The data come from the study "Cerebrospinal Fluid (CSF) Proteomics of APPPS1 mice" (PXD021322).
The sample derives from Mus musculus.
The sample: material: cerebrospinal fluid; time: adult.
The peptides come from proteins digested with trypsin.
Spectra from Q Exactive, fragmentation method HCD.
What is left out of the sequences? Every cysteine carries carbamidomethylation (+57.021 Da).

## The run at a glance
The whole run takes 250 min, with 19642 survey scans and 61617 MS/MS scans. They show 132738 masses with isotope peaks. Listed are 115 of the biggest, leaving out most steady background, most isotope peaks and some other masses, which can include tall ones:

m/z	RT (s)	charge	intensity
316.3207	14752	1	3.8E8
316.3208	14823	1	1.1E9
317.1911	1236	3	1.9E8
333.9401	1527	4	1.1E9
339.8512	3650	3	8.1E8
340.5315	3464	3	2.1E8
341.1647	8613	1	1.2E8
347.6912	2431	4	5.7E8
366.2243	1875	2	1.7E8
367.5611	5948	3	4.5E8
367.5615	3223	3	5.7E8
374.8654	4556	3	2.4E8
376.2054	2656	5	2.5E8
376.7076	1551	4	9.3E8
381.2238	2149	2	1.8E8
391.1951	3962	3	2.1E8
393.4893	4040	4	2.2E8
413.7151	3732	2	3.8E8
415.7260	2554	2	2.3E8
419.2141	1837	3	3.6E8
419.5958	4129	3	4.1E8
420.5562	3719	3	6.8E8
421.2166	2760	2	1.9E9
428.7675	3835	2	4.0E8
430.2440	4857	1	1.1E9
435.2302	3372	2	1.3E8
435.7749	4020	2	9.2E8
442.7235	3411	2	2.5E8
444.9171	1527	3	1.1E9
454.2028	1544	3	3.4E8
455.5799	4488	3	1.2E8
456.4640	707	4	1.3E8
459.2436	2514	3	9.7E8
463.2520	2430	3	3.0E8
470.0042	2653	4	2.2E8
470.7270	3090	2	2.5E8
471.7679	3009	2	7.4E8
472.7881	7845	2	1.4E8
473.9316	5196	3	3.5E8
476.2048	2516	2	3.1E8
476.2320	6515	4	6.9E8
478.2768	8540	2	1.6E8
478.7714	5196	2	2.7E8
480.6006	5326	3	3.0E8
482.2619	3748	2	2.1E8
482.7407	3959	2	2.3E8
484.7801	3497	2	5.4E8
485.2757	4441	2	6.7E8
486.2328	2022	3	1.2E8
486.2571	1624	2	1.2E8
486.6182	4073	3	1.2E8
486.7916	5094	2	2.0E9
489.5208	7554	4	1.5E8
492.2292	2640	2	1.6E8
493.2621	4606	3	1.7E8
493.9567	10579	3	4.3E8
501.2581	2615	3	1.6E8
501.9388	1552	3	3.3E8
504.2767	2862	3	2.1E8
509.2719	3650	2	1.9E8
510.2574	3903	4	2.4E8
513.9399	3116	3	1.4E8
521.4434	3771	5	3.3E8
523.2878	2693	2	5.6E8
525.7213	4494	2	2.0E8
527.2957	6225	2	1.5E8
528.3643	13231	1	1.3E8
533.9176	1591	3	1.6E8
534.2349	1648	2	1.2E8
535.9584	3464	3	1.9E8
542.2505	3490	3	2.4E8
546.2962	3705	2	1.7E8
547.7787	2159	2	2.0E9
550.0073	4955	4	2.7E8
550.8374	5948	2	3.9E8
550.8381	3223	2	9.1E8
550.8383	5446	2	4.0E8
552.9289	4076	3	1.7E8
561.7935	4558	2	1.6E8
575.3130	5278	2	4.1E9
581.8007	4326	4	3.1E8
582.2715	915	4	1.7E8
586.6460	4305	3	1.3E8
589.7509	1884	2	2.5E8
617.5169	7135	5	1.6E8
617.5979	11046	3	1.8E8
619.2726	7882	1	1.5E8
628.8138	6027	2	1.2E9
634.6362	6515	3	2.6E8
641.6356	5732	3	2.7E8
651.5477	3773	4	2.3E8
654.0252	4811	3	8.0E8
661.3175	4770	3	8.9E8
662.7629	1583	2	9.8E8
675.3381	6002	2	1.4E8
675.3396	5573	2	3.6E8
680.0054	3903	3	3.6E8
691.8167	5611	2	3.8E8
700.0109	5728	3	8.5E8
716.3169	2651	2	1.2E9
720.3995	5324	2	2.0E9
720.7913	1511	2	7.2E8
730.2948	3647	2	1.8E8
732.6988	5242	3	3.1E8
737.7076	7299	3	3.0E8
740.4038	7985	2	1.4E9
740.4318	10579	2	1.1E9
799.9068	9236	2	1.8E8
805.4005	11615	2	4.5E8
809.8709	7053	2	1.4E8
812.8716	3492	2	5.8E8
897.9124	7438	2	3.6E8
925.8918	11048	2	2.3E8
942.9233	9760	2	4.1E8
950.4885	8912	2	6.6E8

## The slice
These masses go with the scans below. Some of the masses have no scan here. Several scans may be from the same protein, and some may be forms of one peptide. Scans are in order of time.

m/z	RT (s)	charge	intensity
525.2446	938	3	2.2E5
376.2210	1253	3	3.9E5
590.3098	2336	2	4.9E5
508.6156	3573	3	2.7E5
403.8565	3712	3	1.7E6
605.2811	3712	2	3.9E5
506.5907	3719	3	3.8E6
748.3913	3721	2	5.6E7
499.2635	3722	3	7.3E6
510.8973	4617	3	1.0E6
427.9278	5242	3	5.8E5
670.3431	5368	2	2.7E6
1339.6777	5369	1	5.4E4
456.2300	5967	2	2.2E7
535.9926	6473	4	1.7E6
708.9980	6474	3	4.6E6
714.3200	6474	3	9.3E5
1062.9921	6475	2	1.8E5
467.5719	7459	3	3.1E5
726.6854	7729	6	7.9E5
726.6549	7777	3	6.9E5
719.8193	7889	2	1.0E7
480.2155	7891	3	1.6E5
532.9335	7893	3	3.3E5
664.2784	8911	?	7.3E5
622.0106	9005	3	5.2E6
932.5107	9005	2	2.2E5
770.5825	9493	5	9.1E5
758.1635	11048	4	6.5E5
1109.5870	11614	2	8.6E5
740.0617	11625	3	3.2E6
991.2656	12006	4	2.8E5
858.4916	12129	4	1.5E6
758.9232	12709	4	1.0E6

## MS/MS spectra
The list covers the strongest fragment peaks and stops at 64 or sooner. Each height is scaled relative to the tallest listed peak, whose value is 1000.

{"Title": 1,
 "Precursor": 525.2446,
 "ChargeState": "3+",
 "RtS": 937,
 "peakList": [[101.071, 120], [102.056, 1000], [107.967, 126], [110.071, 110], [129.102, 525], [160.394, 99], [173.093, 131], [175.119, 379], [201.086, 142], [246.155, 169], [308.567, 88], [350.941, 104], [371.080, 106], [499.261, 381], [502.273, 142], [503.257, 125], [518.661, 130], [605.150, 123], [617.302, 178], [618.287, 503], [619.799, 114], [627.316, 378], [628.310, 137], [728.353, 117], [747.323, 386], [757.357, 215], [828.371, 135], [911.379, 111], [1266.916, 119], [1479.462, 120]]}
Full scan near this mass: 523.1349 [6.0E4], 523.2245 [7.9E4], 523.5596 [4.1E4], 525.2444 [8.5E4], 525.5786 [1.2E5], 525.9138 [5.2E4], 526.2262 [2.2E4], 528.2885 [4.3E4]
Peak annotations: [(102.056, "imm E"), (618.287, "y5"), (747.323, "y6"), (499.261, "b5"), (175.119, "y1"), (627.316, "b6"), (246.155, "y2"), (503.257, "y4"), (101.071, "imm Q")]
Proposed peptides:
- ARAEAQEAEDQQ[Deamidated]AR [0.45]
- ARAEAQ[Deamidated]EAEDQQAR [0.30]
- ARAEAQEAEDQ[Deamidated]QAR [0.25]

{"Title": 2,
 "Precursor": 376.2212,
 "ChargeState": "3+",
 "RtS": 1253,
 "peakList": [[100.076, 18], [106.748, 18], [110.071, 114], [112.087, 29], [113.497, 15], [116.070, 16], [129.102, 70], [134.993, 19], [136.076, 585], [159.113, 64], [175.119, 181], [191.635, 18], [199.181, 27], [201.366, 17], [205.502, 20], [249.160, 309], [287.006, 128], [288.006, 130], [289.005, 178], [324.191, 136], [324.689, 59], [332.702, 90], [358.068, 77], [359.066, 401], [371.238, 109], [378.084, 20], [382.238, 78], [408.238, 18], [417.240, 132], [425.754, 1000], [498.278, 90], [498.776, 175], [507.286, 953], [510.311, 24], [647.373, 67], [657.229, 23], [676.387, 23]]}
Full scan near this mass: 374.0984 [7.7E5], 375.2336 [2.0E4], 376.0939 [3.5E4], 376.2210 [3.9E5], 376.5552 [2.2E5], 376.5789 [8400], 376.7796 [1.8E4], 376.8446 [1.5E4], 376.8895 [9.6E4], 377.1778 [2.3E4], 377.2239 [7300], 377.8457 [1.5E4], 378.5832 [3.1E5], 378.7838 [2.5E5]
Peak annotations: [(425.754, "y7²⁺"), (507.286, "y8²⁺"), (136.076, "imm Y"), (249.160, "a2"), (175.119, "y1"), (498.776, "y8-NH3²⁺"), (324.191, "y5-NH3²⁺"), (417.240, "y7-NH3²⁺"), (110.071, "imm H"), (371.238, "y3"), (498.278, "y8-H2O²⁺"), (332.702, "y5²⁺"), (382.238, "y6²⁺"), (647.373, "y5-NH3"), (112.087, "imm R-NH3"), (510.311, "y4-NH3")]
Proposed peptides:
- LYSVHRPVR [0.99]

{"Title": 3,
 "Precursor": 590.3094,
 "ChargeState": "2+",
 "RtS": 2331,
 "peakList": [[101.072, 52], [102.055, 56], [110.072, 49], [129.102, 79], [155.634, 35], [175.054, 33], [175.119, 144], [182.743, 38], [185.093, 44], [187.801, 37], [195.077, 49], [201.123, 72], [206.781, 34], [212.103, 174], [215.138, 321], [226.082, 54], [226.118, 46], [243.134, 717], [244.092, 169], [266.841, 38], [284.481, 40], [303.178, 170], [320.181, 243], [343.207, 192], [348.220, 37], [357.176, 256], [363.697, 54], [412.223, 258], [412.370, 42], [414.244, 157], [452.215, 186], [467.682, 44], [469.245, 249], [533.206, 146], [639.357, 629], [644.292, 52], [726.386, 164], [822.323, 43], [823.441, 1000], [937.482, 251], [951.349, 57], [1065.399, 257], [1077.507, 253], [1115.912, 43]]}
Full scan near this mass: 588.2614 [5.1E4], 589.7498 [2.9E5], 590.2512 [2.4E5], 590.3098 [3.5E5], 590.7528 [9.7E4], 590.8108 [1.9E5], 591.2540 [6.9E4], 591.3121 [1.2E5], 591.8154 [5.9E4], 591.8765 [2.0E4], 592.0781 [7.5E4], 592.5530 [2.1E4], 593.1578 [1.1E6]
Peak annotations: [(823.441, "y8"), (243.134, "b2"), (639.357, "y6"), (215.138, "a2"), (412.223, "y8²⁺"), (357.176, "b3"), (937.482, "y9"), (469.245, "y9²⁺"), (320.181, "y6²⁺"), (343.207, "y3"), (212.103, "int(NP)"), (244.092, "int(EN)"), (726.386, "y7"), (414.244, "y4"), (175.119, "y1"), (102.055, "imm E"), (226.082, "int(EN-H2O)"), (363.697, "y7²⁺"), (101.072, "imm Q"), (226.118, "int(PQ)"), (185.093, "int(PS)")]
Proposed peptides:
- LENPSPQAPAR [0.99]

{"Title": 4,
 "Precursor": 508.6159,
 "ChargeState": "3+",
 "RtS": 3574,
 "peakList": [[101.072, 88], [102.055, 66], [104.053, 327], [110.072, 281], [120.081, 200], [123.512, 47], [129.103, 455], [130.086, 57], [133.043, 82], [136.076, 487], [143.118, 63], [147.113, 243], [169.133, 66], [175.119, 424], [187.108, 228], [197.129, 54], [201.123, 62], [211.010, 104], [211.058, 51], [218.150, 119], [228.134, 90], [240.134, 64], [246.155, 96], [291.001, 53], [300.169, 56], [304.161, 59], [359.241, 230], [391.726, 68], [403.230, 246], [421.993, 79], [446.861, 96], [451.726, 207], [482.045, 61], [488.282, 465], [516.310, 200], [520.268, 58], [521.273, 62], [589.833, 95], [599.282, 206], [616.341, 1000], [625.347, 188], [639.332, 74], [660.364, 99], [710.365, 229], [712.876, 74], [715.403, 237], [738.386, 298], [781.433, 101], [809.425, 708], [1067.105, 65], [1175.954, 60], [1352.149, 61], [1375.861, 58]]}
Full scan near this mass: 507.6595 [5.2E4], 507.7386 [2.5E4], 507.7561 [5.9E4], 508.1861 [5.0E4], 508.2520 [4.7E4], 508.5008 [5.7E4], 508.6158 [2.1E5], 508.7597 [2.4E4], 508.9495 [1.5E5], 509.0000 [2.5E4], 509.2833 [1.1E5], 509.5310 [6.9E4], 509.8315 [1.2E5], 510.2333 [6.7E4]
Peak annotations: [(616.341, "y5"), (809.425, "b9"), (488.282, "y4"), (175.119, "y1"), (738.386, "b8"), (715.403, "y6"), (359.241, "y3"), (781.433, "a9"), (246.155, "y2"), (228.134, "int(VQ)"), (101.072, "imm Q"), (712.876, "y14²⁺"), (169.133, "a2"), (102.055, "imm E"), (521.273, "b5-H2O"), (197.129, "b2")]
Proposed peptides:
- VPRGEAAGAVQELAR [0.99]

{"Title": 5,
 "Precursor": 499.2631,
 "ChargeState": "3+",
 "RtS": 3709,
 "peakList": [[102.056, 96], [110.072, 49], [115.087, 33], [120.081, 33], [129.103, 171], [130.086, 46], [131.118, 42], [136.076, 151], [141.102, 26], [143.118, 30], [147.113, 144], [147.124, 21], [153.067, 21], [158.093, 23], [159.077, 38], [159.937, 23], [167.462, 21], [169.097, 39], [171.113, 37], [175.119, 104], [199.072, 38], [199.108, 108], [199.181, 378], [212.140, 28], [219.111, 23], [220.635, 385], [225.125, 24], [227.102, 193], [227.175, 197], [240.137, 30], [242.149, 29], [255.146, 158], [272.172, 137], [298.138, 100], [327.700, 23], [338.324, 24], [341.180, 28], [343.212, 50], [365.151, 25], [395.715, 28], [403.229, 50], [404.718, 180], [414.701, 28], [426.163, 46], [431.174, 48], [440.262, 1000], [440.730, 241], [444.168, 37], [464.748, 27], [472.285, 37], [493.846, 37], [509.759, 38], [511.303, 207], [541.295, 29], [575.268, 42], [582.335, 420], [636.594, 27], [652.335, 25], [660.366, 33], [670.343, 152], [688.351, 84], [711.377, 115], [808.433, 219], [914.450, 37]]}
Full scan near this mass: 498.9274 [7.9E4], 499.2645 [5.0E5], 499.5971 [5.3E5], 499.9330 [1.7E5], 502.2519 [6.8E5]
Peak annotations: [(440.262, "y4"), (582.335, "y6"), (220.635, "y4²⁺"), (199.181, "a2"), (808.433, "y8"), (511.303, "y5"), (227.175, "b2"), (227.102, "int(EP)"), (404.718, "y8²⁺"), (255.146, "y2-NH3"), (670.343, "b7-H2O"), (272.172, "y2"), (711.377, "y7"), (199.108, "int(EP-CO)"), (175.119, "y1"), (298.138, "int(PEA)"), (102.056, "imm E"), (688.351, "b7"), (343.212, "y3"), (169.097, "int(AP)"), (159.077, "int(TG)"), (914.450, "b9"), (541.295, "b6-H2O"), (395.715, "y8-H2O²⁺"), (141.102, "int(AP-CO)"), (158.093, "y1-NH3")]
Proposed peptides:
- ILTGSSEPEAAPAPR [0.99]

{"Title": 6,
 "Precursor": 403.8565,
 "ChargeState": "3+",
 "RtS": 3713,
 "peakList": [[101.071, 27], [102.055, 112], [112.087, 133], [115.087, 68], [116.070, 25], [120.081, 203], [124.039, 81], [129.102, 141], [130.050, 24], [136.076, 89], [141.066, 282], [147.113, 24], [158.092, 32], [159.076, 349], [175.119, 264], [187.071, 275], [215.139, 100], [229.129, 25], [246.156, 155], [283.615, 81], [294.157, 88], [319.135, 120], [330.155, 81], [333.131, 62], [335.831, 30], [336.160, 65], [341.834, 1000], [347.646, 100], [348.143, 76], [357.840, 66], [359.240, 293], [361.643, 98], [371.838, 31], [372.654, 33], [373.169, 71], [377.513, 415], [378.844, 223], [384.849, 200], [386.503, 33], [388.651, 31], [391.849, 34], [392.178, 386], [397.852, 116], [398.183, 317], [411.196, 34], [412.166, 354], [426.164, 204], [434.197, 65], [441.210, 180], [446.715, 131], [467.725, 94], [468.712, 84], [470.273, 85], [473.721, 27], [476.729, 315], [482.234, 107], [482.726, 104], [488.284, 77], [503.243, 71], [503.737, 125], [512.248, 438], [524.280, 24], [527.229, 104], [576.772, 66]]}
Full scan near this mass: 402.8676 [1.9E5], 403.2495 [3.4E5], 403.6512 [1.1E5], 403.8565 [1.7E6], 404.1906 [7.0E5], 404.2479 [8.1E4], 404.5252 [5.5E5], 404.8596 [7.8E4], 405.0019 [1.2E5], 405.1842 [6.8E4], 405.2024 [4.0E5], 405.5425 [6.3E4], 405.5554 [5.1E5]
Relative to scan 4, the neutral mass is about 314.28 Da lighter. Recurring here: that scan's y1, y2 and y3.
Peak annotations: [(341.834, "y10³⁺"), (512.248, "y10²⁺"), (159.076, "a2"), (398.183, "precursor-NH3³⁺"), (476.729, "y9²⁺"), (359.240, "y3"), (187.071, "b2"), (175.119, "y1"), (384.849, "y11³⁺"), (441.210, "y8²⁺"), (246.156, "y2"), (112.087, "imm R-NH3"), (503.737, "y10-NH3²⁺"), (319.135, "y5-NH3²⁺"), (397.852, "precursor-H2O³⁺"), (102.055, "imm E"), (467.725, "y9-H2O²⁺"), (503.243, "y10-H2O²⁺"), (576.772, "y11²⁺"), (158.092, "y1-NH3"), (101.071, "imm Q"), (229.129, "y2-NH3")]
Proposed peptides:
- GEAAGAVQELAR and a calcium ion in place of two protons (+37.947 Da), position not fixed by the fragments [0.90]

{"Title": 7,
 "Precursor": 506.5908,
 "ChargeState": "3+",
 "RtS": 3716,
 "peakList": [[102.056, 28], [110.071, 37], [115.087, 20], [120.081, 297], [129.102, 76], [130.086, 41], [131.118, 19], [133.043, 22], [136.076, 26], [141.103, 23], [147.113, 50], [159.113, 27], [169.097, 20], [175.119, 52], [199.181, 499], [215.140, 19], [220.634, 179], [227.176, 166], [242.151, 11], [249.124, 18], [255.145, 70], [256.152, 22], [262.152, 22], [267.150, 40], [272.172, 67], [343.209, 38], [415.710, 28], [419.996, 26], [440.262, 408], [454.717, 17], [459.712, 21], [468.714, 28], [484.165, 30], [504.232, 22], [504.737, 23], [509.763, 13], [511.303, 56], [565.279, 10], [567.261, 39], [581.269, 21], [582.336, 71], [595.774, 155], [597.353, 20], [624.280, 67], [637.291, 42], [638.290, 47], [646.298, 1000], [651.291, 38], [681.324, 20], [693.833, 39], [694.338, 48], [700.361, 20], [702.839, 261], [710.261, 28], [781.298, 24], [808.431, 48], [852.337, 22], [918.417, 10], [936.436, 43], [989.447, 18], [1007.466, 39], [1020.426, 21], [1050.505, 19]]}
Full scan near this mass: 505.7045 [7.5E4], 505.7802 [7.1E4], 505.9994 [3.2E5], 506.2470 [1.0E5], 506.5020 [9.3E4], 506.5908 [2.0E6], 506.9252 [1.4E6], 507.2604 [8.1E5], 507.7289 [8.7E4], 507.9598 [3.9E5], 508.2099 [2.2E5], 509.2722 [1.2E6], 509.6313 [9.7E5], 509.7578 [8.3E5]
Relative to scan 5, this peptide measures about 21.98 Da heavier. The peaks in common include that scan's y1, y2, y3, y4, y4²⁺, y5, y6 and y8. Moved by the same mass: that scan's b9 to 936.436.
Peak annotations: [(646.298, "y13²⁺"), (199.181, "a2"), (440.262, "y4"), (702.839, "y14²⁺"), (220.634, "y4²⁺"), (227.176, "b2"), (595.774, "y12²⁺"), (582.336, "y6"), (255.145, "y2-NH3"), (272.172, "y2"), (511.303, "y5"), (175.119, "y1"), (694.338, "y14-H2O²⁺ M+1"), (808.431, "y8"), (936.436, "b9"), (637.291, "y13-H2O²⁺"), (1007.466, "b10"), (693.833, "y14-H2O²⁺"), (567.261, "y11²⁺"), (343.209, "y3"), (102.056, "imm E"), (141.103, "int(AP-CO)"), (256.152, "y5²⁺"), (169.097, "int(AP)"), (215.140, "int(LT)"), (989.447, "b10-H2O"), (918.417, "b9-H2O")]
Proposed peptides:
- ILTGSSEPEAAPAPR with a sodium ion in place of a proton (+21.982 Da) (unlocalised) [0.90]

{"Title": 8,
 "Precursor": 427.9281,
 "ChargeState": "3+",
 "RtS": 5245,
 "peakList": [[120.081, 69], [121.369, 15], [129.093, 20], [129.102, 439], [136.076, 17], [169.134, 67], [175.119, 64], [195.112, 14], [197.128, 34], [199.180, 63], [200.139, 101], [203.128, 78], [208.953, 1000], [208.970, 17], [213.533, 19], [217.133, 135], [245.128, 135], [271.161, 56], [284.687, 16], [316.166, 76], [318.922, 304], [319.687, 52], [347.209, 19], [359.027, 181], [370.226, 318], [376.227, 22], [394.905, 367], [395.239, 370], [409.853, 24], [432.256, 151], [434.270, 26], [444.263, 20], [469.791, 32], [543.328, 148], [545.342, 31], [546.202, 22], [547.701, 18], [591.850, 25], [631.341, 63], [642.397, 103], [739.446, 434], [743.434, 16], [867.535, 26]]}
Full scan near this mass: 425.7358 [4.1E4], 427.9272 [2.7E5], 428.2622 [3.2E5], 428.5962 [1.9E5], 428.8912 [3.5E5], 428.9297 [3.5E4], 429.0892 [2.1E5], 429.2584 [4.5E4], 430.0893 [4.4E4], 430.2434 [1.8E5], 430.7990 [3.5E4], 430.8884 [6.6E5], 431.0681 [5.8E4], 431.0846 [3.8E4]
Peak annotations: [(739.446, "y7"), (395.239, "y11³⁺ M+1"), (394.905, "y11³⁺"), (370.226, "y7²⁺"), (432.256, "y4"), (543.328, "b5"), (642.397, "y6"), (316.166, "int(PFA)"), (120.081, "imm F"), (169.134, "a2"), (175.119, "y1"), (197.128, "b2"), (469.791, "y9²⁺"), (545.342, "y5"), (434.270, "y8²⁺"), (867.535, "y8"), (591.850, "y11²⁺"), (444.263, "int(PFAK)"), (347.209, "int(FAK)")]
Proposed peptides:
- VPFAKPPLGSLR [0.99]

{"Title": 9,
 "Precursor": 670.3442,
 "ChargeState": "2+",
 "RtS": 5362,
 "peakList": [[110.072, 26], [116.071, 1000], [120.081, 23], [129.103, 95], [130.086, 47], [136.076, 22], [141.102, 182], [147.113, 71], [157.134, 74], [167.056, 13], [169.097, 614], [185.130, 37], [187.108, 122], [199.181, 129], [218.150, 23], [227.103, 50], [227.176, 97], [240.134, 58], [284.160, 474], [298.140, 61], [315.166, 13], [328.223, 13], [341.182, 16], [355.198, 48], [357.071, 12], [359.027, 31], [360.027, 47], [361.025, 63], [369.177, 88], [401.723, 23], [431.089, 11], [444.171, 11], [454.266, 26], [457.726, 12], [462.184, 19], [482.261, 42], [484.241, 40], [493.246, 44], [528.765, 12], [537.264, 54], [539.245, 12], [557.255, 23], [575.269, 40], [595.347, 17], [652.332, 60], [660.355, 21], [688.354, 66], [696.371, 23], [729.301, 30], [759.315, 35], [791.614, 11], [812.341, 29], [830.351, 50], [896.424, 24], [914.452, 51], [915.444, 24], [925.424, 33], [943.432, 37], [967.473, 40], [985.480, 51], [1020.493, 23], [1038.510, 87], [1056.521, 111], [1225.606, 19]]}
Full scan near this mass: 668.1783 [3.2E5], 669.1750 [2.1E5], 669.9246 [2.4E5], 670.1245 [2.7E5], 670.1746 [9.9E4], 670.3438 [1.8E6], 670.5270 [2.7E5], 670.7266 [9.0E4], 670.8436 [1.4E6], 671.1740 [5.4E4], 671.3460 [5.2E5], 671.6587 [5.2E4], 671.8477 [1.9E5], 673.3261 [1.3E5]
Compared with scan 5, this peptide measures about 156.09 Da lighter. Shared peaks include scan 5's b2, b7 and b9. Shifted by that mass: that scan's y4 to 284.160 (y3 here), y8 to 652.332 (y7 here).
Peak annotations: [(116.071, "y1"), (169.097, "y2-H2O"), (284.160, "y3"), (199.181, "a2"), (187.108, "y2"), (1056.521, "b11"), (227.176, "b2"), (369.177, "int(PEAA)"), (1038.510, "b11-H2O"), (688.354, "b7"), (298.140, "int(PEA)"), (652.332, "y7"), (240.134, "int(AAP)"), (537.264, "y6-H2O"), (914.452, "b9"), (985.480, "b10"), (227.103, "int(EP)"), (355.198, "y4"), (967.473, "b10-H2O"), (454.266, "b5-H2O"), (660.355, "a7"), (328.223, "b3")]
Proposed peptides:
- ILTGSSEPEAAPAP [0.99]

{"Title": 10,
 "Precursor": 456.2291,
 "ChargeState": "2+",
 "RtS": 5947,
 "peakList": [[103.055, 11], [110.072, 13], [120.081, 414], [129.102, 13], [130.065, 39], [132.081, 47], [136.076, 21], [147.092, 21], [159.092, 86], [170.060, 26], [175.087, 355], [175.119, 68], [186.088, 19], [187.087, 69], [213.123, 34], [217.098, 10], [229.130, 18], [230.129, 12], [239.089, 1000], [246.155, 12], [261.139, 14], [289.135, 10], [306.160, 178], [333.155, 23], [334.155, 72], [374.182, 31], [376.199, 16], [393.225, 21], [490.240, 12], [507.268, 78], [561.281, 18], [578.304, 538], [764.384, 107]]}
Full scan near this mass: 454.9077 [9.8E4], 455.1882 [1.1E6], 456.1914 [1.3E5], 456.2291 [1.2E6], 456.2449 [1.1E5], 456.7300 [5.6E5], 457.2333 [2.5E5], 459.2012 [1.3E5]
Peak annotations: [(578.304, "y5"), (120.081, "imm F"), (306.160, "a2"), (764.384, "y6"), (159.092, "imm W"), (507.268, "y4"), (334.155, "b2"), (175.119, "y1"), (374.182, "y6-NH3²⁺"), (333.155, "int(ANF)"), (393.225, "y3"), (186.088, "int(AN)"), (229.130, "y2-NH3"), (561.281, "y5-NH3"), (376.199, "y3-NH3"), (490.240, "y4-NH3"), (246.155, "y2")]
Proposed peptides:
- FWANFAR [0.99]

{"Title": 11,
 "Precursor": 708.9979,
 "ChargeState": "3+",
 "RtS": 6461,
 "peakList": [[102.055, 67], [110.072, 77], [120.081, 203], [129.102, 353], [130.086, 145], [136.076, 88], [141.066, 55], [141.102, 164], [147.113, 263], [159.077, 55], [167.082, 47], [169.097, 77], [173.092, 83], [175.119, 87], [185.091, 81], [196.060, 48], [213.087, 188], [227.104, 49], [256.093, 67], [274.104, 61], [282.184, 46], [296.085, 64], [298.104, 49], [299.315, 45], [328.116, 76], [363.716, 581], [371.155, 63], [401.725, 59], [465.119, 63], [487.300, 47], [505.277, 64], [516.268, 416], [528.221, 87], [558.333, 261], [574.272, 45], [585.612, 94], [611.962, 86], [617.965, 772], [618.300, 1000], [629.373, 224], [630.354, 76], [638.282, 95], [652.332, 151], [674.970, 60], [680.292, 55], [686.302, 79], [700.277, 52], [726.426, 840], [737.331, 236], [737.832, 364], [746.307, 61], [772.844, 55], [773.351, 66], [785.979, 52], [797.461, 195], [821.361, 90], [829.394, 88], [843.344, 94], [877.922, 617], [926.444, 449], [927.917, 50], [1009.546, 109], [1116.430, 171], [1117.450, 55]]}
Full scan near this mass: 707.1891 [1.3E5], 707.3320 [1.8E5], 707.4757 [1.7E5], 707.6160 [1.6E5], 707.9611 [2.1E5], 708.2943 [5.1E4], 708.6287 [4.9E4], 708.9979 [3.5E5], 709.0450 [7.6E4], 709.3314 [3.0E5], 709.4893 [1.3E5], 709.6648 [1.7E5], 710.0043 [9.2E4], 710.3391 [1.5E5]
Peak annotations: [(618.300, "y18³⁺ M+1"), (726.426, "y7"), (617.965, "y18³⁺"), (877.922, "y17²⁺"), (363.716, "y7²⁺"), (926.444, "y18²⁺"), (737.832, "y14²⁺ M+1"), (558.333, "y5"), (737.331, "y14²⁺"), (629.373, "y6"), (797.461, "y8"), (213.087, "int(DP)"), (1116.430, "b11"), (141.102, "int(AP-CO)"), (652.332, "b7"), (1009.546, "y10"), (829.394, "y16²⁺"), (175.119, "y1"), (185.091, "int(DP-CO)"), (169.097, "int(AP)"), (328.116, "int(DDP)"), (256.093, "b3-H2O"), (773.351, "y15²⁺ M+1"), (505.277, "y10²⁺"), (371.155, "b4"), (465.119, "int(PD[Cation:Na]DD)"), (274.104, "b3"), (141.066, "b2-H2O"), (680.292, "y13-NH3²⁺"), (159.077, "b2"), (772.844, "y15²⁺"), (487.300, "y4")]
Proposed peptides:
- ASDPPLAPDDDPDAPAAQLAR and a sodium ion in place of a proton (+21.982 Da), position not fixed by the fragments [0.90]

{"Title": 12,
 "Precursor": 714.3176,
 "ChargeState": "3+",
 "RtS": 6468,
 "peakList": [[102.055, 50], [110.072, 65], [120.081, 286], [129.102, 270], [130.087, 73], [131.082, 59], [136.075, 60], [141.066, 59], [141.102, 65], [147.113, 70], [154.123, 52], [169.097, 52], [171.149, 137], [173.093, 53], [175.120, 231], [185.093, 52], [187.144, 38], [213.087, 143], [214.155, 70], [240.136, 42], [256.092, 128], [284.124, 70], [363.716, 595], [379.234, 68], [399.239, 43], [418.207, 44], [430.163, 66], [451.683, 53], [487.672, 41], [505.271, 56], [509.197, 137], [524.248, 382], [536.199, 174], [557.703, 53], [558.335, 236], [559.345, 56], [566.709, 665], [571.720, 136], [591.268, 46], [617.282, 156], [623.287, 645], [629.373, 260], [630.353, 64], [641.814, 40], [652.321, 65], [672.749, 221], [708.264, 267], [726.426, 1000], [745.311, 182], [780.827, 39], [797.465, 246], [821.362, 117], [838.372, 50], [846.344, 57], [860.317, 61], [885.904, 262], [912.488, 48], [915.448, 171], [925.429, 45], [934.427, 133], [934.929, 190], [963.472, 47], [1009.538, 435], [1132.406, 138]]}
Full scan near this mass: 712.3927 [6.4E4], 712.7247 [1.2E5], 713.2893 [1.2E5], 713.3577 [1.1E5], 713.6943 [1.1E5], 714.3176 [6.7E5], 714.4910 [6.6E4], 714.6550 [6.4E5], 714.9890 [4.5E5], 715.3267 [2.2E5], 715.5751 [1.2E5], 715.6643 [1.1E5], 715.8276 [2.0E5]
Compared with scan 11, the neutral mass is about 15.96 Da heavier. The peaks in common include scan 11's y1, y5, y6, y7, y7²⁺, y8, y10 and y10²⁺. Shifted by that mass, divided by the ion's charge: scan 11's b11 to 1132.406, y14²⁺ to 745.311, y15²⁺ to 780.827, y17²⁺ to 885.904, y18²⁺ to 934.427.
Peak annotations: [(726.426, "y7"), (623.287, "y18³⁺"), (363.716, "y7²⁺"), (1009.538, "y10"), (885.904, "y17²⁺"), (629.373, "y6"), (797.465, "y8"), (558.335, "y5"), (175.120, "y1"), (934.929, "y18²⁺ M+1"), (745.311, "y14²⁺"), (213.087, "int(DP)"), (1132.406, "b11"), (934.427, "y18²⁺"), (256.092, "b3-H2O"), (284.124, "int(PDA)"), (379.234, "int(PPLA)"), (652.321, "b7"), (141.102, "int(AP-CO)"), (131.082, "a2"), (141.066, "b2-H2O"), (505.271, "y10²⁺"), (185.093, "int(DP-CO)"), (169.097, "int(AP)"), (912.488, "y9"), (925.429, "y18-H2O²⁺"), (399.239, "y8²⁺"), (240.136, "int(APA)"), (780.827, "y15²⁺")]
Proposed peptides:
- ASDPPLAPDDDPDAPAAQLAR, carrying a calcium ion in place of two protons (+37.947 Da) at an undetermined site [0.90]

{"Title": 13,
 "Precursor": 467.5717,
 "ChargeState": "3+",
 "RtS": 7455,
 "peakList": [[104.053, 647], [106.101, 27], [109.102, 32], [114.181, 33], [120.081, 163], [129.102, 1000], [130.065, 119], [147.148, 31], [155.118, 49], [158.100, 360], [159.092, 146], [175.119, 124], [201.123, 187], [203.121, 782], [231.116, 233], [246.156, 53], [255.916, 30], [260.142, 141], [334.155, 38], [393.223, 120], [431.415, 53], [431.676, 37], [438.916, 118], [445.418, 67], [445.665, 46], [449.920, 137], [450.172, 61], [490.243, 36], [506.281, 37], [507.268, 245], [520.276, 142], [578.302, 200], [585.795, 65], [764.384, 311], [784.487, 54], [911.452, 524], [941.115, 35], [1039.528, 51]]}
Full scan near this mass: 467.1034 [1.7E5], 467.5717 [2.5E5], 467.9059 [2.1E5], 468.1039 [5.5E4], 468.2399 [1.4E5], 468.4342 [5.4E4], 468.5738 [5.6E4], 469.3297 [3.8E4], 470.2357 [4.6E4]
Relative to scan 10, the neutral mass is about 489.25 Da heavier. Shared peaks include scan 10's y1, y2, y3, y4, y5 and y6.
Peak annotations: [(203.121, "a2"), (104.053, "imm M"), (911.452, "y7"), (764.384, "y6"), (507.268, "y4"), (231.116, "b2"), (578.302, "y5"), (120.081, "imm F"), (159.092, "imm W"), (520.276, "y8²⁺"), (260.142, "int(MK)"), (175.119, "y1"), (393.223, "y3"), (585.795, "y9²⁺"), (246.156, "y2"), (334.155, "int(FW)"), (506.281, "int(VMKF)")]
Proposed peptides:
- MVMKFWANFAR [0.99]

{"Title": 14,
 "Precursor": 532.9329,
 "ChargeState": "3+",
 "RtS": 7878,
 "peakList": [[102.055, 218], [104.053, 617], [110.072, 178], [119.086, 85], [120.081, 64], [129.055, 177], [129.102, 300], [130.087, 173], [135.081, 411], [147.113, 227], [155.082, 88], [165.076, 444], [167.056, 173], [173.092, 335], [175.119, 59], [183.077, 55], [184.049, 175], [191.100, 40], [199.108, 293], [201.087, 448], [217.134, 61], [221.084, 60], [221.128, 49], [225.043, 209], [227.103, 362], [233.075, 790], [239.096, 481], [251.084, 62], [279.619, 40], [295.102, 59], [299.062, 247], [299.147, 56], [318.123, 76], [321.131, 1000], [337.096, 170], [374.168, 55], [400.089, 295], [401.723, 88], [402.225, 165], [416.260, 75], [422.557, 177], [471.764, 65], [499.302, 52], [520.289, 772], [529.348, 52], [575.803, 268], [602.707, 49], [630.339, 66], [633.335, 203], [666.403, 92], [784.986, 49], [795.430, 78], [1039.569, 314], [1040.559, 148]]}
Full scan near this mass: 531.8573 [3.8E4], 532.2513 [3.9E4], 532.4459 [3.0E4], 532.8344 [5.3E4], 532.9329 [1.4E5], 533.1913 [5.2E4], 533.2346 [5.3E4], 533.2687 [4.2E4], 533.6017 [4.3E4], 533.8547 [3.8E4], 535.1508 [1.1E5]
Peak annotations: [(520.289, "y8²⁺"), (104.053, "imm M"), (201.087, "b2"), (173.092, "a2"), (1039.569, "y8"), (575.803, "y9-H2O²⁺"), (102.055, "a1"), (633.335, "y10²⁺"), (110.072, "imm H"), (422.557, "y10³⁺"), (666.403, "y5"), (416.260, "y3"), (471.764, "y7²⁺"), (120.081, "imm F"), (175.119, "y1"), (183.077, "b2-H2O"), (374.168, "int(EPF)"), (529.348, "y4")]
Proposed peptides:
- EAMPEPFEHLLQR [0.99]

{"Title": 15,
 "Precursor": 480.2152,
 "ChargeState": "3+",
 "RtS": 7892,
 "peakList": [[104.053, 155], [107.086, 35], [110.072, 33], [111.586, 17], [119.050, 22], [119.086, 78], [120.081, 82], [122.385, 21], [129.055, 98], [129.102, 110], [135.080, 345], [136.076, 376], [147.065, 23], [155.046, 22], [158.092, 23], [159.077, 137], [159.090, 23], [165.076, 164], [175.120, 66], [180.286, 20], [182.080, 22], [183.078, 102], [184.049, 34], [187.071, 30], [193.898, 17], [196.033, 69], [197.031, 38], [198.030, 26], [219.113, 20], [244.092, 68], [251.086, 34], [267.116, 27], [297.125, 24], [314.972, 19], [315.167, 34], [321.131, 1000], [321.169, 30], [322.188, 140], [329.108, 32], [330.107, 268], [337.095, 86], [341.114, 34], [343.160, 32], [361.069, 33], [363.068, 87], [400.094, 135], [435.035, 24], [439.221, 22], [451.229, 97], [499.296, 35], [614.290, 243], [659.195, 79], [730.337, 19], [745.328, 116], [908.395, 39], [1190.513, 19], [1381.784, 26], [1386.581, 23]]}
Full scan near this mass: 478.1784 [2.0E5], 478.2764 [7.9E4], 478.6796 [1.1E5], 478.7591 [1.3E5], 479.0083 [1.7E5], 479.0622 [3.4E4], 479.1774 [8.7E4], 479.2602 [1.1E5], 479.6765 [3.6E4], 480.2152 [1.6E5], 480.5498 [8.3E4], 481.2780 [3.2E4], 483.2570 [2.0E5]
Peak annotations: [(136.076, "imm Y"), (614.290, "y4"), (104.053, "imm M"), (322.188, "y2"), (159.077, "a2"), (745.328, "y5"), (451.229, "y3"), (120.081, "imm F"), (244.092, "b3"), (175.120, "y1"), (908.395, "y6"), (315.167, "a4"), (343.160, "b4"), (187.071, "b2"), (158.092, "y1-NH3")]
Proposed peptides:
- DAGVSTYMYEFR [0.99]

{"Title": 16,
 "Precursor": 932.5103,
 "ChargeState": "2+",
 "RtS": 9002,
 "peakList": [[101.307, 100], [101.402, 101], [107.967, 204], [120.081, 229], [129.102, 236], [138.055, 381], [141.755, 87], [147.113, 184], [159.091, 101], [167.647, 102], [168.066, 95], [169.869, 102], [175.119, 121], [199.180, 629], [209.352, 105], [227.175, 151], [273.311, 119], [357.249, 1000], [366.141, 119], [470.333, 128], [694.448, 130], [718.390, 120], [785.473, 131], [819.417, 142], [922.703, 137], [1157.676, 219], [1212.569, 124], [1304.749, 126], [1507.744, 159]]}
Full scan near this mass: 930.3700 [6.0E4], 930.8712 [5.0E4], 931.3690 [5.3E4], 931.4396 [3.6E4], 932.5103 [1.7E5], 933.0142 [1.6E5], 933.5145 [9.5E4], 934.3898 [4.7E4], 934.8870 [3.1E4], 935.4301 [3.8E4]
Peak annotations: [(357.249, "y3"), (199.180, "a2"), (129.102, "y1-H2O"), (120.081, "imm F"), (1157.676, "y10"), (147.113, "y1"), (227.175, "b2"), (819.417, "y14²⁺"), (694.448, "y6-H2O"), (470.333, "y4"), (1304.749, "y11"), (718.390, "y12²⁺")]
Proposed peptides:
- ILSDMFSTEKEILPLK [0.90]

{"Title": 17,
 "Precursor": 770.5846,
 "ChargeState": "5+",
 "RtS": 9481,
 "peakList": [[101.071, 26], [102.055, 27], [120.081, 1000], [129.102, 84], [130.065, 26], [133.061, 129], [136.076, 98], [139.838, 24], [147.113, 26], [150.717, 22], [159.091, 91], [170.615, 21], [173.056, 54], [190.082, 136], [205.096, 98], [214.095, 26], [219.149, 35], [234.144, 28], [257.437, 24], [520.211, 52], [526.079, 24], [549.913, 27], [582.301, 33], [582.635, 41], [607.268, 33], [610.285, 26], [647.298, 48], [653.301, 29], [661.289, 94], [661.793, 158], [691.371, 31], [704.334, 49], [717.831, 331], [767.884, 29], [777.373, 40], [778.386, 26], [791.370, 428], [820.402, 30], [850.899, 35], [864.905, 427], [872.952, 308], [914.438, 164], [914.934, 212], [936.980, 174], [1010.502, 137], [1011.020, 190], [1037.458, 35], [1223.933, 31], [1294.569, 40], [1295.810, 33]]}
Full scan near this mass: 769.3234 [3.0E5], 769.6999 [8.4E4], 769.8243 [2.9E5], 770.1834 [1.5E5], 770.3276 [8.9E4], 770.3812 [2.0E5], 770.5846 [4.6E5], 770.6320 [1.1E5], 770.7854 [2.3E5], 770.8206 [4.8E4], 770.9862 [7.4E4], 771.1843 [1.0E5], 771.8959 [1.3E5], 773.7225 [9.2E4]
Peak annotations: [(120.081, "imm F"), (791.370, "b14²⁺"), (864.905, "b15²⁺"), (717.831, "b13²⁺"), (872.952, "y16²⁺"), (914.934, "b16²⁺ M+1"), (936.980, "y18²⁺"), (914.438, "b16²⁺"), (661.793, "b12²⁺ M+1"), (1010.502, "y19²⁺"), (205.096, "int(FG)"), (661.289, "b12²⁺"), (129.102, "y1-H2O"), (173.056, "int(GD)"), (647.298, "y12²⁺"), (582.635, "y16³⁺ M+1"), (582.301, "y16³⁺"), (691.371, "y6"), (820.402, "y7"), (767.884, "y14²⁺"), (234.144, "y2"), (102.055, "imm E"), (101.071, "imm Q"), (147.113, "y1")]
Proposed peptides:
- RPQTVEGDHGDEIFFVFGAPLLKEGASEEETNLSK with an M+2 precursor [0.90]

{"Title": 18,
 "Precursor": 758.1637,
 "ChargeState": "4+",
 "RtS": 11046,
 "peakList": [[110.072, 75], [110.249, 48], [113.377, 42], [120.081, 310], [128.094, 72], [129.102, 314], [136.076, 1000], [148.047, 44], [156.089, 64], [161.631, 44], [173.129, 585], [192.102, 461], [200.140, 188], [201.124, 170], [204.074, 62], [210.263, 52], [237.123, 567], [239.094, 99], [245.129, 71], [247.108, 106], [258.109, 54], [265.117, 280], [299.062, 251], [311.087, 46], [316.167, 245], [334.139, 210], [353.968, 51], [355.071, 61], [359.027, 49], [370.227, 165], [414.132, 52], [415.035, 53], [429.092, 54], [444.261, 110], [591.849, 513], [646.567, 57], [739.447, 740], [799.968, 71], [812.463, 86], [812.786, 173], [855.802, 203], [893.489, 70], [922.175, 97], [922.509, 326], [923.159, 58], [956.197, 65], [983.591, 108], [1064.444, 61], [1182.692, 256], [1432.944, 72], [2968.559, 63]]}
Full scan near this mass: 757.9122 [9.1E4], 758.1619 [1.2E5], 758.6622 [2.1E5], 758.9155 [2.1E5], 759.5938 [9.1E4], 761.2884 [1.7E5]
Peak annotations: [(136.076, "imm Y"), (739.447, "y7"), (173.129, "int(SL-CO)"), (237.123, "a2"), (591.849, "y11²⁺"), (922.509, "y26³⁺ M+1"), (120.081, "imm F"), (265.117, "b2"), (1182.692, "y11"), (316.167, "int(PFA)"), (334.139, "b3-H2O"), (200.140, "int(AK)"), (201.124, "int(SL)"), (370.227, "y7²⁺"), (444.261, "int(PFAK)"), (247.108, "b2-H2O"), (922.175, "y26³⁺"), (812.463, "y23³⁺"), (110.072, "imm H"), (245.129, "int(PF)"), (799.968, "y15²⁺")]
Proposed peptides:
- YTSLEGFEHPVAVFLGVPFAKPPLGSLR with an M+1 precursor [0.60]

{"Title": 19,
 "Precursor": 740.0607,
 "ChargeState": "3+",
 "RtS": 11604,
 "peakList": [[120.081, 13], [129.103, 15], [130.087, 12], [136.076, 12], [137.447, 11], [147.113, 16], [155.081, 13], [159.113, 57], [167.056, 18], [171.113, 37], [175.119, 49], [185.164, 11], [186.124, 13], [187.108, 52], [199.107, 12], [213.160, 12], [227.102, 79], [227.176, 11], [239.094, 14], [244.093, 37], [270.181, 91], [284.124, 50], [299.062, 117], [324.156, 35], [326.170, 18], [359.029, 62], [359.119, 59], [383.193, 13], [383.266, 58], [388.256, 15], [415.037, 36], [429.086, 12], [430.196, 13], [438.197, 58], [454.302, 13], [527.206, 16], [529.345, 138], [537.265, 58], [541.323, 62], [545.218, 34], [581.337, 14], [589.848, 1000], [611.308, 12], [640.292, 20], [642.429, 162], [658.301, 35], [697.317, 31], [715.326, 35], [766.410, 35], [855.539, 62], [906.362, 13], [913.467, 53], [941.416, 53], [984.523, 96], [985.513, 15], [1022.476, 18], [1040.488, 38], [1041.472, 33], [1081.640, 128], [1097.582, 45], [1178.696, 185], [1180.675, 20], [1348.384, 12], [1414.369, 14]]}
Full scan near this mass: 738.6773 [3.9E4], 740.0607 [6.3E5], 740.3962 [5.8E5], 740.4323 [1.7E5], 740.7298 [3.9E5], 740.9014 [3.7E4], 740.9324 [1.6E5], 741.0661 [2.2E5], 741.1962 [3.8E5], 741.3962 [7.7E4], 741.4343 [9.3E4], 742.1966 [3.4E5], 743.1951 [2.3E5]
Peak annotations: [(589.848, "y11²⁺"), (1178.696, "y11"), (642.429, "y6"), (529.345, "y5"), (1081.640, "y10"), (270.181, "int(VLG)"), (227.102, "int(PE)"), (541.323, "y10²⁺"), (855.539, "y8"), (359.119, "int(DQD)"), (438.197, "int(PPEN)"), (537.265, "int(PPENV)"), (159.113, "a2"), (941.416, "b9"), (187.108, "b2"), (284.124, "b3-H2O"), (175.119, "y1"), (1040.488, "b10"), (244.093, "int(DQ)"), (171.113, "int(LG)"), (715.326, "b7"), (658.301, "b6"), (324.156, "int(PPE)"), (545.218, "b5"), (697.317, "b7-H2O"), (640.292, "b6-H2O"), (326.170, "int(PEV)"), (1022.476, "b10-H2O"), (527.206, "b5-H2O"), (581.337, "y11-NH3²⁺"), (383.193, "int(DLGP)"), (155.081, "int(GP)"), (430.196, "b4"), (213.160, "int(VL)"), (199.107, "int(PE-CO)"), (185.164, "int(VL-CO)"), (227.176, "int(LL)")]
Proposed peptides:
- SVDQDLGPEVPPENVLGALLR [0.99]

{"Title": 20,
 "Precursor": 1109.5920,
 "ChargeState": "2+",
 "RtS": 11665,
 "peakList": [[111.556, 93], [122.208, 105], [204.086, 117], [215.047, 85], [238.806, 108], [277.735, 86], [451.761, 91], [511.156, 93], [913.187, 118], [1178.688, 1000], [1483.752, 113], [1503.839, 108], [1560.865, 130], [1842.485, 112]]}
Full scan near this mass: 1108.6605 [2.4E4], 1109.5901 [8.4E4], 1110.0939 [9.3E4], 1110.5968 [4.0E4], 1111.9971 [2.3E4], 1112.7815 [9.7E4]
Peak annotations: [(1178.688, "y11"), (1560.865, "y15"), (1503.839, "y14")]
Proposed peptides:
- SVDQDLGPEVPPENVLGALLR [0.60]

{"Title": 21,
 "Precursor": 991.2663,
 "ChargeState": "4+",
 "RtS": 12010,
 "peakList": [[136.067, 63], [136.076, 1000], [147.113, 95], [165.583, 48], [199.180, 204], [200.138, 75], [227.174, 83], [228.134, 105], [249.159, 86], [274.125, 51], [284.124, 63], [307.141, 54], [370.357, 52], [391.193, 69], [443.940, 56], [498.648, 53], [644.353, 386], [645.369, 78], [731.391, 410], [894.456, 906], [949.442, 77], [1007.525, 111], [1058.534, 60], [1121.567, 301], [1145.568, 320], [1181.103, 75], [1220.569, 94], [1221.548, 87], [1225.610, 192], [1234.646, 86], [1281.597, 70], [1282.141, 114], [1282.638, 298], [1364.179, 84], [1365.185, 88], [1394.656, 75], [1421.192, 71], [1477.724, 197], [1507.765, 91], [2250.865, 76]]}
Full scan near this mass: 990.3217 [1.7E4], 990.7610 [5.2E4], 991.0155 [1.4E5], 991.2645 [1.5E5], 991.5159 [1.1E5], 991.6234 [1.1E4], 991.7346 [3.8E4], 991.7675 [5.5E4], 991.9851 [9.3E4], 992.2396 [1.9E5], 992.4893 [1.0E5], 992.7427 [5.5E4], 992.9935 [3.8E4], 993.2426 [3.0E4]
Peak annotations: [(136.076, "imm Y"), (894.456, "y8"), (731.391, "y7"), (644.353, "y6"), (1121.567, "y10"), (1282.638, "b22²⁺ M+1"), (199.180, "a2"), (1225.610, "b21²⁺"), (1282.141, "b22²⁺"), (1007.525, "y9"), (228.134, "int(LN)"), (147.113, "y1"), (1507.765, "b13"), (1234.646, "y11"), (227.174, "b2"), (949.442, "y16-NH3²⁺"), (200.138, "int(LN-CO)"), (1281.597, "b11"), (391.193, "int(YLN)"), (284.124, "int(PAD)")]
Proposed peptides:
- ILSDMFSTEKEILPLKISEDCLYLNIYSPADLTK with an M+2 precursor [0.90]

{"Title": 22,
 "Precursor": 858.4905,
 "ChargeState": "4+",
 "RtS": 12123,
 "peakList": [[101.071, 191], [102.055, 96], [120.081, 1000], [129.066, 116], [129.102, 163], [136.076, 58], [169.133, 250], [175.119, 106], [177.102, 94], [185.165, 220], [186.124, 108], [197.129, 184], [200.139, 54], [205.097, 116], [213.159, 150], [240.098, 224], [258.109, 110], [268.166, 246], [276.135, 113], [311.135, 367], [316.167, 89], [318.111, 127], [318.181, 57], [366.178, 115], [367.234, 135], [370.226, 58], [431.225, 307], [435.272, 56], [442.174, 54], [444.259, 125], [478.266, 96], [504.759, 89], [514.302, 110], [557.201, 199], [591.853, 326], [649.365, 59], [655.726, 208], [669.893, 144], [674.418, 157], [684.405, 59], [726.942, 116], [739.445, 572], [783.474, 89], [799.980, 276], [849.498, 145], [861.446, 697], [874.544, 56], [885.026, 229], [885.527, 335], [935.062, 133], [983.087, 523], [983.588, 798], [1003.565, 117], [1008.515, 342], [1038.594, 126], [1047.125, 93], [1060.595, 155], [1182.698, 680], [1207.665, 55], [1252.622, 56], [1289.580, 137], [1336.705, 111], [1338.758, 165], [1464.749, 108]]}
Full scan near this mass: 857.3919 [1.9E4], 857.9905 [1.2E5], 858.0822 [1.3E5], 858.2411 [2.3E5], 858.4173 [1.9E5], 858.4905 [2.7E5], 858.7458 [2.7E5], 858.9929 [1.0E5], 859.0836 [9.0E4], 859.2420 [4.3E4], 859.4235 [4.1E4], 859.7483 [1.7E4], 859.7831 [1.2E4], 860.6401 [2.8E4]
Peak annotations: [(120.081, "imm F"), (983.588, "y19²⁺ M+1"), (1182.698, "y11"), (739.445, "y7"), (983.087, "y19²⁺"), (885.527, "y17²⁺ M+1"), (591.853, "y11²⁺"), (799.980, "y15²⁺"), (169.133, "int(PV-CO)"), (268.166, "int(PVA)"), (885.026, "y17²⁺"), (240.098, "int(EQ-H2O)"), (185.165, "a2"), (655.726, "y19³⁺"), (101.071, "imm Q"), (197.129, "int(PV)"), (674.418, "b6"), (1060.595, "b10"), (213.159, "b2"), (849.498, "y16²⁺"), (669.893, "y13²⁺"), (367.234, "int(PVAV)"), (1038.594, "y20-NH3²⁺"), (444.259, "int(PFAK)"), (1003.565, "b9"), (205.097, "int(GF)"), (1336.705, "b12"), (514.302, "int(PVAVF)"), (258.109, "int(EQ)"), (1464.749, "b13"), (186.124, "int(GK)"), (175.119, "y1"), (102.055, "imm E"), (177.102, "int(GF-CO)"), (1047.125, "y20²⁺"), (316.167, "int(PFA)"), (370.226, "y7²⁺"), (136.076, "imm Y"), (318.181, "int(AVF)"), (874.544, "b8"), (1207.665, "b11"), (200.139, "int(AK)")]
Proposed peptides:
- VLGKYISLEGFEQPVAVFLGVPFAKPPLGSLR with an M+2 precursor [0.90]

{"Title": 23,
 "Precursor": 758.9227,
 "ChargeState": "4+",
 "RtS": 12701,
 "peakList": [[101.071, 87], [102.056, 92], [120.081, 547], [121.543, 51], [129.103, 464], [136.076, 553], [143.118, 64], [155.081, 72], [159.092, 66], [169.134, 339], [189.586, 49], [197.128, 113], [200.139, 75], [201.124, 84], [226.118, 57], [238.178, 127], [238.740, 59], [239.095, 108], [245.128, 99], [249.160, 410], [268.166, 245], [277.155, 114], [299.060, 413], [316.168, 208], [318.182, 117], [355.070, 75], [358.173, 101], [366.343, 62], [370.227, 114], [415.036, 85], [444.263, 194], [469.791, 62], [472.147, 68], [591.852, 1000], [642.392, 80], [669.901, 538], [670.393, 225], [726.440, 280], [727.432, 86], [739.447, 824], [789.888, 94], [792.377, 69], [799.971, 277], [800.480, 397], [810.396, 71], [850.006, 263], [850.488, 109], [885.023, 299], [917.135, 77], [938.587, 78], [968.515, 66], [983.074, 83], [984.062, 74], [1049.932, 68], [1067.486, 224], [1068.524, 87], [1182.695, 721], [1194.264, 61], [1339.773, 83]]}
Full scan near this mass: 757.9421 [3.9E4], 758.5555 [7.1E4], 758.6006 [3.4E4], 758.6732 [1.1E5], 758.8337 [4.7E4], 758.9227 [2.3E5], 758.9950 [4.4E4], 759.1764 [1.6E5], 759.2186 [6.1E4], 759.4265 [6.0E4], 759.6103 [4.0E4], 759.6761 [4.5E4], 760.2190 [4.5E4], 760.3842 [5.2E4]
Peak annotations: [(591.852, "y11²⁺"), (739.447, "y7"), (1182.695, "y11"), (136.076, "imm Y"), (120.081, "imm F"), (669.901, "y13²⁺"), (249.160, "a2"), (169.134, "int(PV-CO)"), (885.023, "y17²⁺"), (726.440, "y14²⁺"), (799.971, "y15²⁺"), (268.166, "int(PVA)"), (1067.486, "b9"), (444.263, "int(PFAK)"), (318.182, "int(AVF)"), (277.155, "b2"), (370.227, "y7²⁺"), (197.128, "int(PV)"), (245.128, "int(PF)"), (102.056, "imm E"), (101.071, "imm Q"), (201.124, "int(IS)"), (983.074, "y19²⁺"), (642.392, "y6"), (938.587, "y9"), (200.139, "int(AK)"), (810.396, "b7"), (792.377, "b7-H2O"), (469.791, "y9²⁺"), (226.118, "int(QP)")]
Proposed peptides:
- YISLEGFEQPVAVFLGVPFAKPPLGSLR with an M+1 precursor [0.90]

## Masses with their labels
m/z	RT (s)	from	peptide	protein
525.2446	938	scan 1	ARAEAQEAEDQQ[Deamidated]AR (site uncertain)	Pcsk1n
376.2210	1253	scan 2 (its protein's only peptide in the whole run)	LYSVHRPVR	Mfap5 (rests on one peptide)
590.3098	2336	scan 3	LENPSPQAPAR	Pcsk1n
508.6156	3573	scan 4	VPRGEAAGAVQELAR	Pcsk1n
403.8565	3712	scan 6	GEAAGAVQELAR and a calcium ion in place of two protons (+37.947 Da), position not fixed by the fragments	Pcsk1n
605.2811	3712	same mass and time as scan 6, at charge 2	GEAAGAVQELAR and a calcium ion in place of two protons (+37.947 Da), position not fixed by the fragments	Pcsk1n
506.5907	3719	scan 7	ILTGSSEPEAAPAPR plus a sodium ion in place of a proton (+21.982 Da), site not determined	Pcsk1n
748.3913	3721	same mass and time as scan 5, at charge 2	ILTGSSEPEAAPAPR	Pcsk1n
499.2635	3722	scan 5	ILTGSSEPEAAPAPR	Pcsk1n
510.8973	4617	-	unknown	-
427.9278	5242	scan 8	VPFAKPPLGSLR	Ces1c (or a close relative)
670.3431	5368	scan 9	ILTGSSEPEAAPAP	Pcsk1n
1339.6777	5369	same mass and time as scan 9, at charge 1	ILTGSSEPEAAPAP	Pcsk1n
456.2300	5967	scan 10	FWANFAR	Ces1c (or a close relative)
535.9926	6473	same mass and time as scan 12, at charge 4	ASDPPLAPDDDPDAPAAQLAR plus a calcium ion in place of two protons (+37.947 Da), site not determined	Pcsk1n
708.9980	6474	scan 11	ASDPPLAPDDDPDAPAAQLAR and a sodium ion in place of a proton (+21.982 Da), position not fixed by the fragments	Pcsk1n
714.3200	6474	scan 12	ASDPPLAPDDDPDAPAAQLAR, carrying a calcium ion in place of two protons (+37.947 Da) at an undetermined site	Pcsk1n
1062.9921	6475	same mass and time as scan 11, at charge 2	ASDPPLAPDDDPDAPAAQLAR plus a sodium ion in place of a proton (+21.982 Da), site not determined	Pcsk1n
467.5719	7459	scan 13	MVMKFWANFAR	Ces1c (or a close relative)
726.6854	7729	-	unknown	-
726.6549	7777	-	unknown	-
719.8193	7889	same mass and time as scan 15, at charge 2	DAGVSTYMYEFR	Ces1c
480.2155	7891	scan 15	DAGVSTYMYEFR	Ces1c
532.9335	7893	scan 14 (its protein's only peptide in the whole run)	EAMPEPFEHLLQR	Tac1 (rests on one peptide)
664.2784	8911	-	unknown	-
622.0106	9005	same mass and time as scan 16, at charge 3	ILSDMFSTEKEILPLK	Ces1c
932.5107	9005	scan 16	ILSDMFSTEKEILPLK	Ces1c
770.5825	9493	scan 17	RPQTVEGDHGDEIFFVFGAPLLKEGASEEETNLSK with an M+2 precursor	Ces1c
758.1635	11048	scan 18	YTSLEGFEHPVAVFLGVPFAKPPLGSLR with an M+1 precursor (uncertain)	a variant or close relative of Ces1c, if the peptide is right
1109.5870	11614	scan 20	SVDQDLGPEVPPENVLGALLR (uncertain)	Pcsk1n, if the peptide is right
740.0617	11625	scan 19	SVDQDLGPEVPPENVLGALLR	Pcsk1n
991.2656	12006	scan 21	ILSDMFSTEKEILPLKISEDCLYLNIYSPADLTK with an M+2 precursor	Ces1c
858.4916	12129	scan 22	VLGKYISLEGFEQPVAVFLGVPFAKPPLGSLR with an M+2 precursor	Ces1c
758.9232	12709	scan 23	YISLEGFEQPVAVFLGVPFAKPPLGSLR with an M+1 precursor	Ces1c

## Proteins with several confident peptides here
- Scans 1, 3, 4, 5, 6, 7, 9, 11, 12 and 19: 8 peptides of ProSAAS (Pcsk1n, Q9QXV0). These scans cover residues 63-77, 91-104, 118-138, 200-214, 219-239 and 243-253 of its 258 residues. Scan 20 may belong here too.
- Scans 8, 10, 13, 15, 16, 17, 21, 22 and 23: 9 peptides of Carboxylesterase 1C (Ces1c, P23953). These scans cover residues 33-64, 96-129, 426-437 and 447-492 of its 554 residues. 3 of the peptides could also come from a close relative. Scan 18 may belong here too.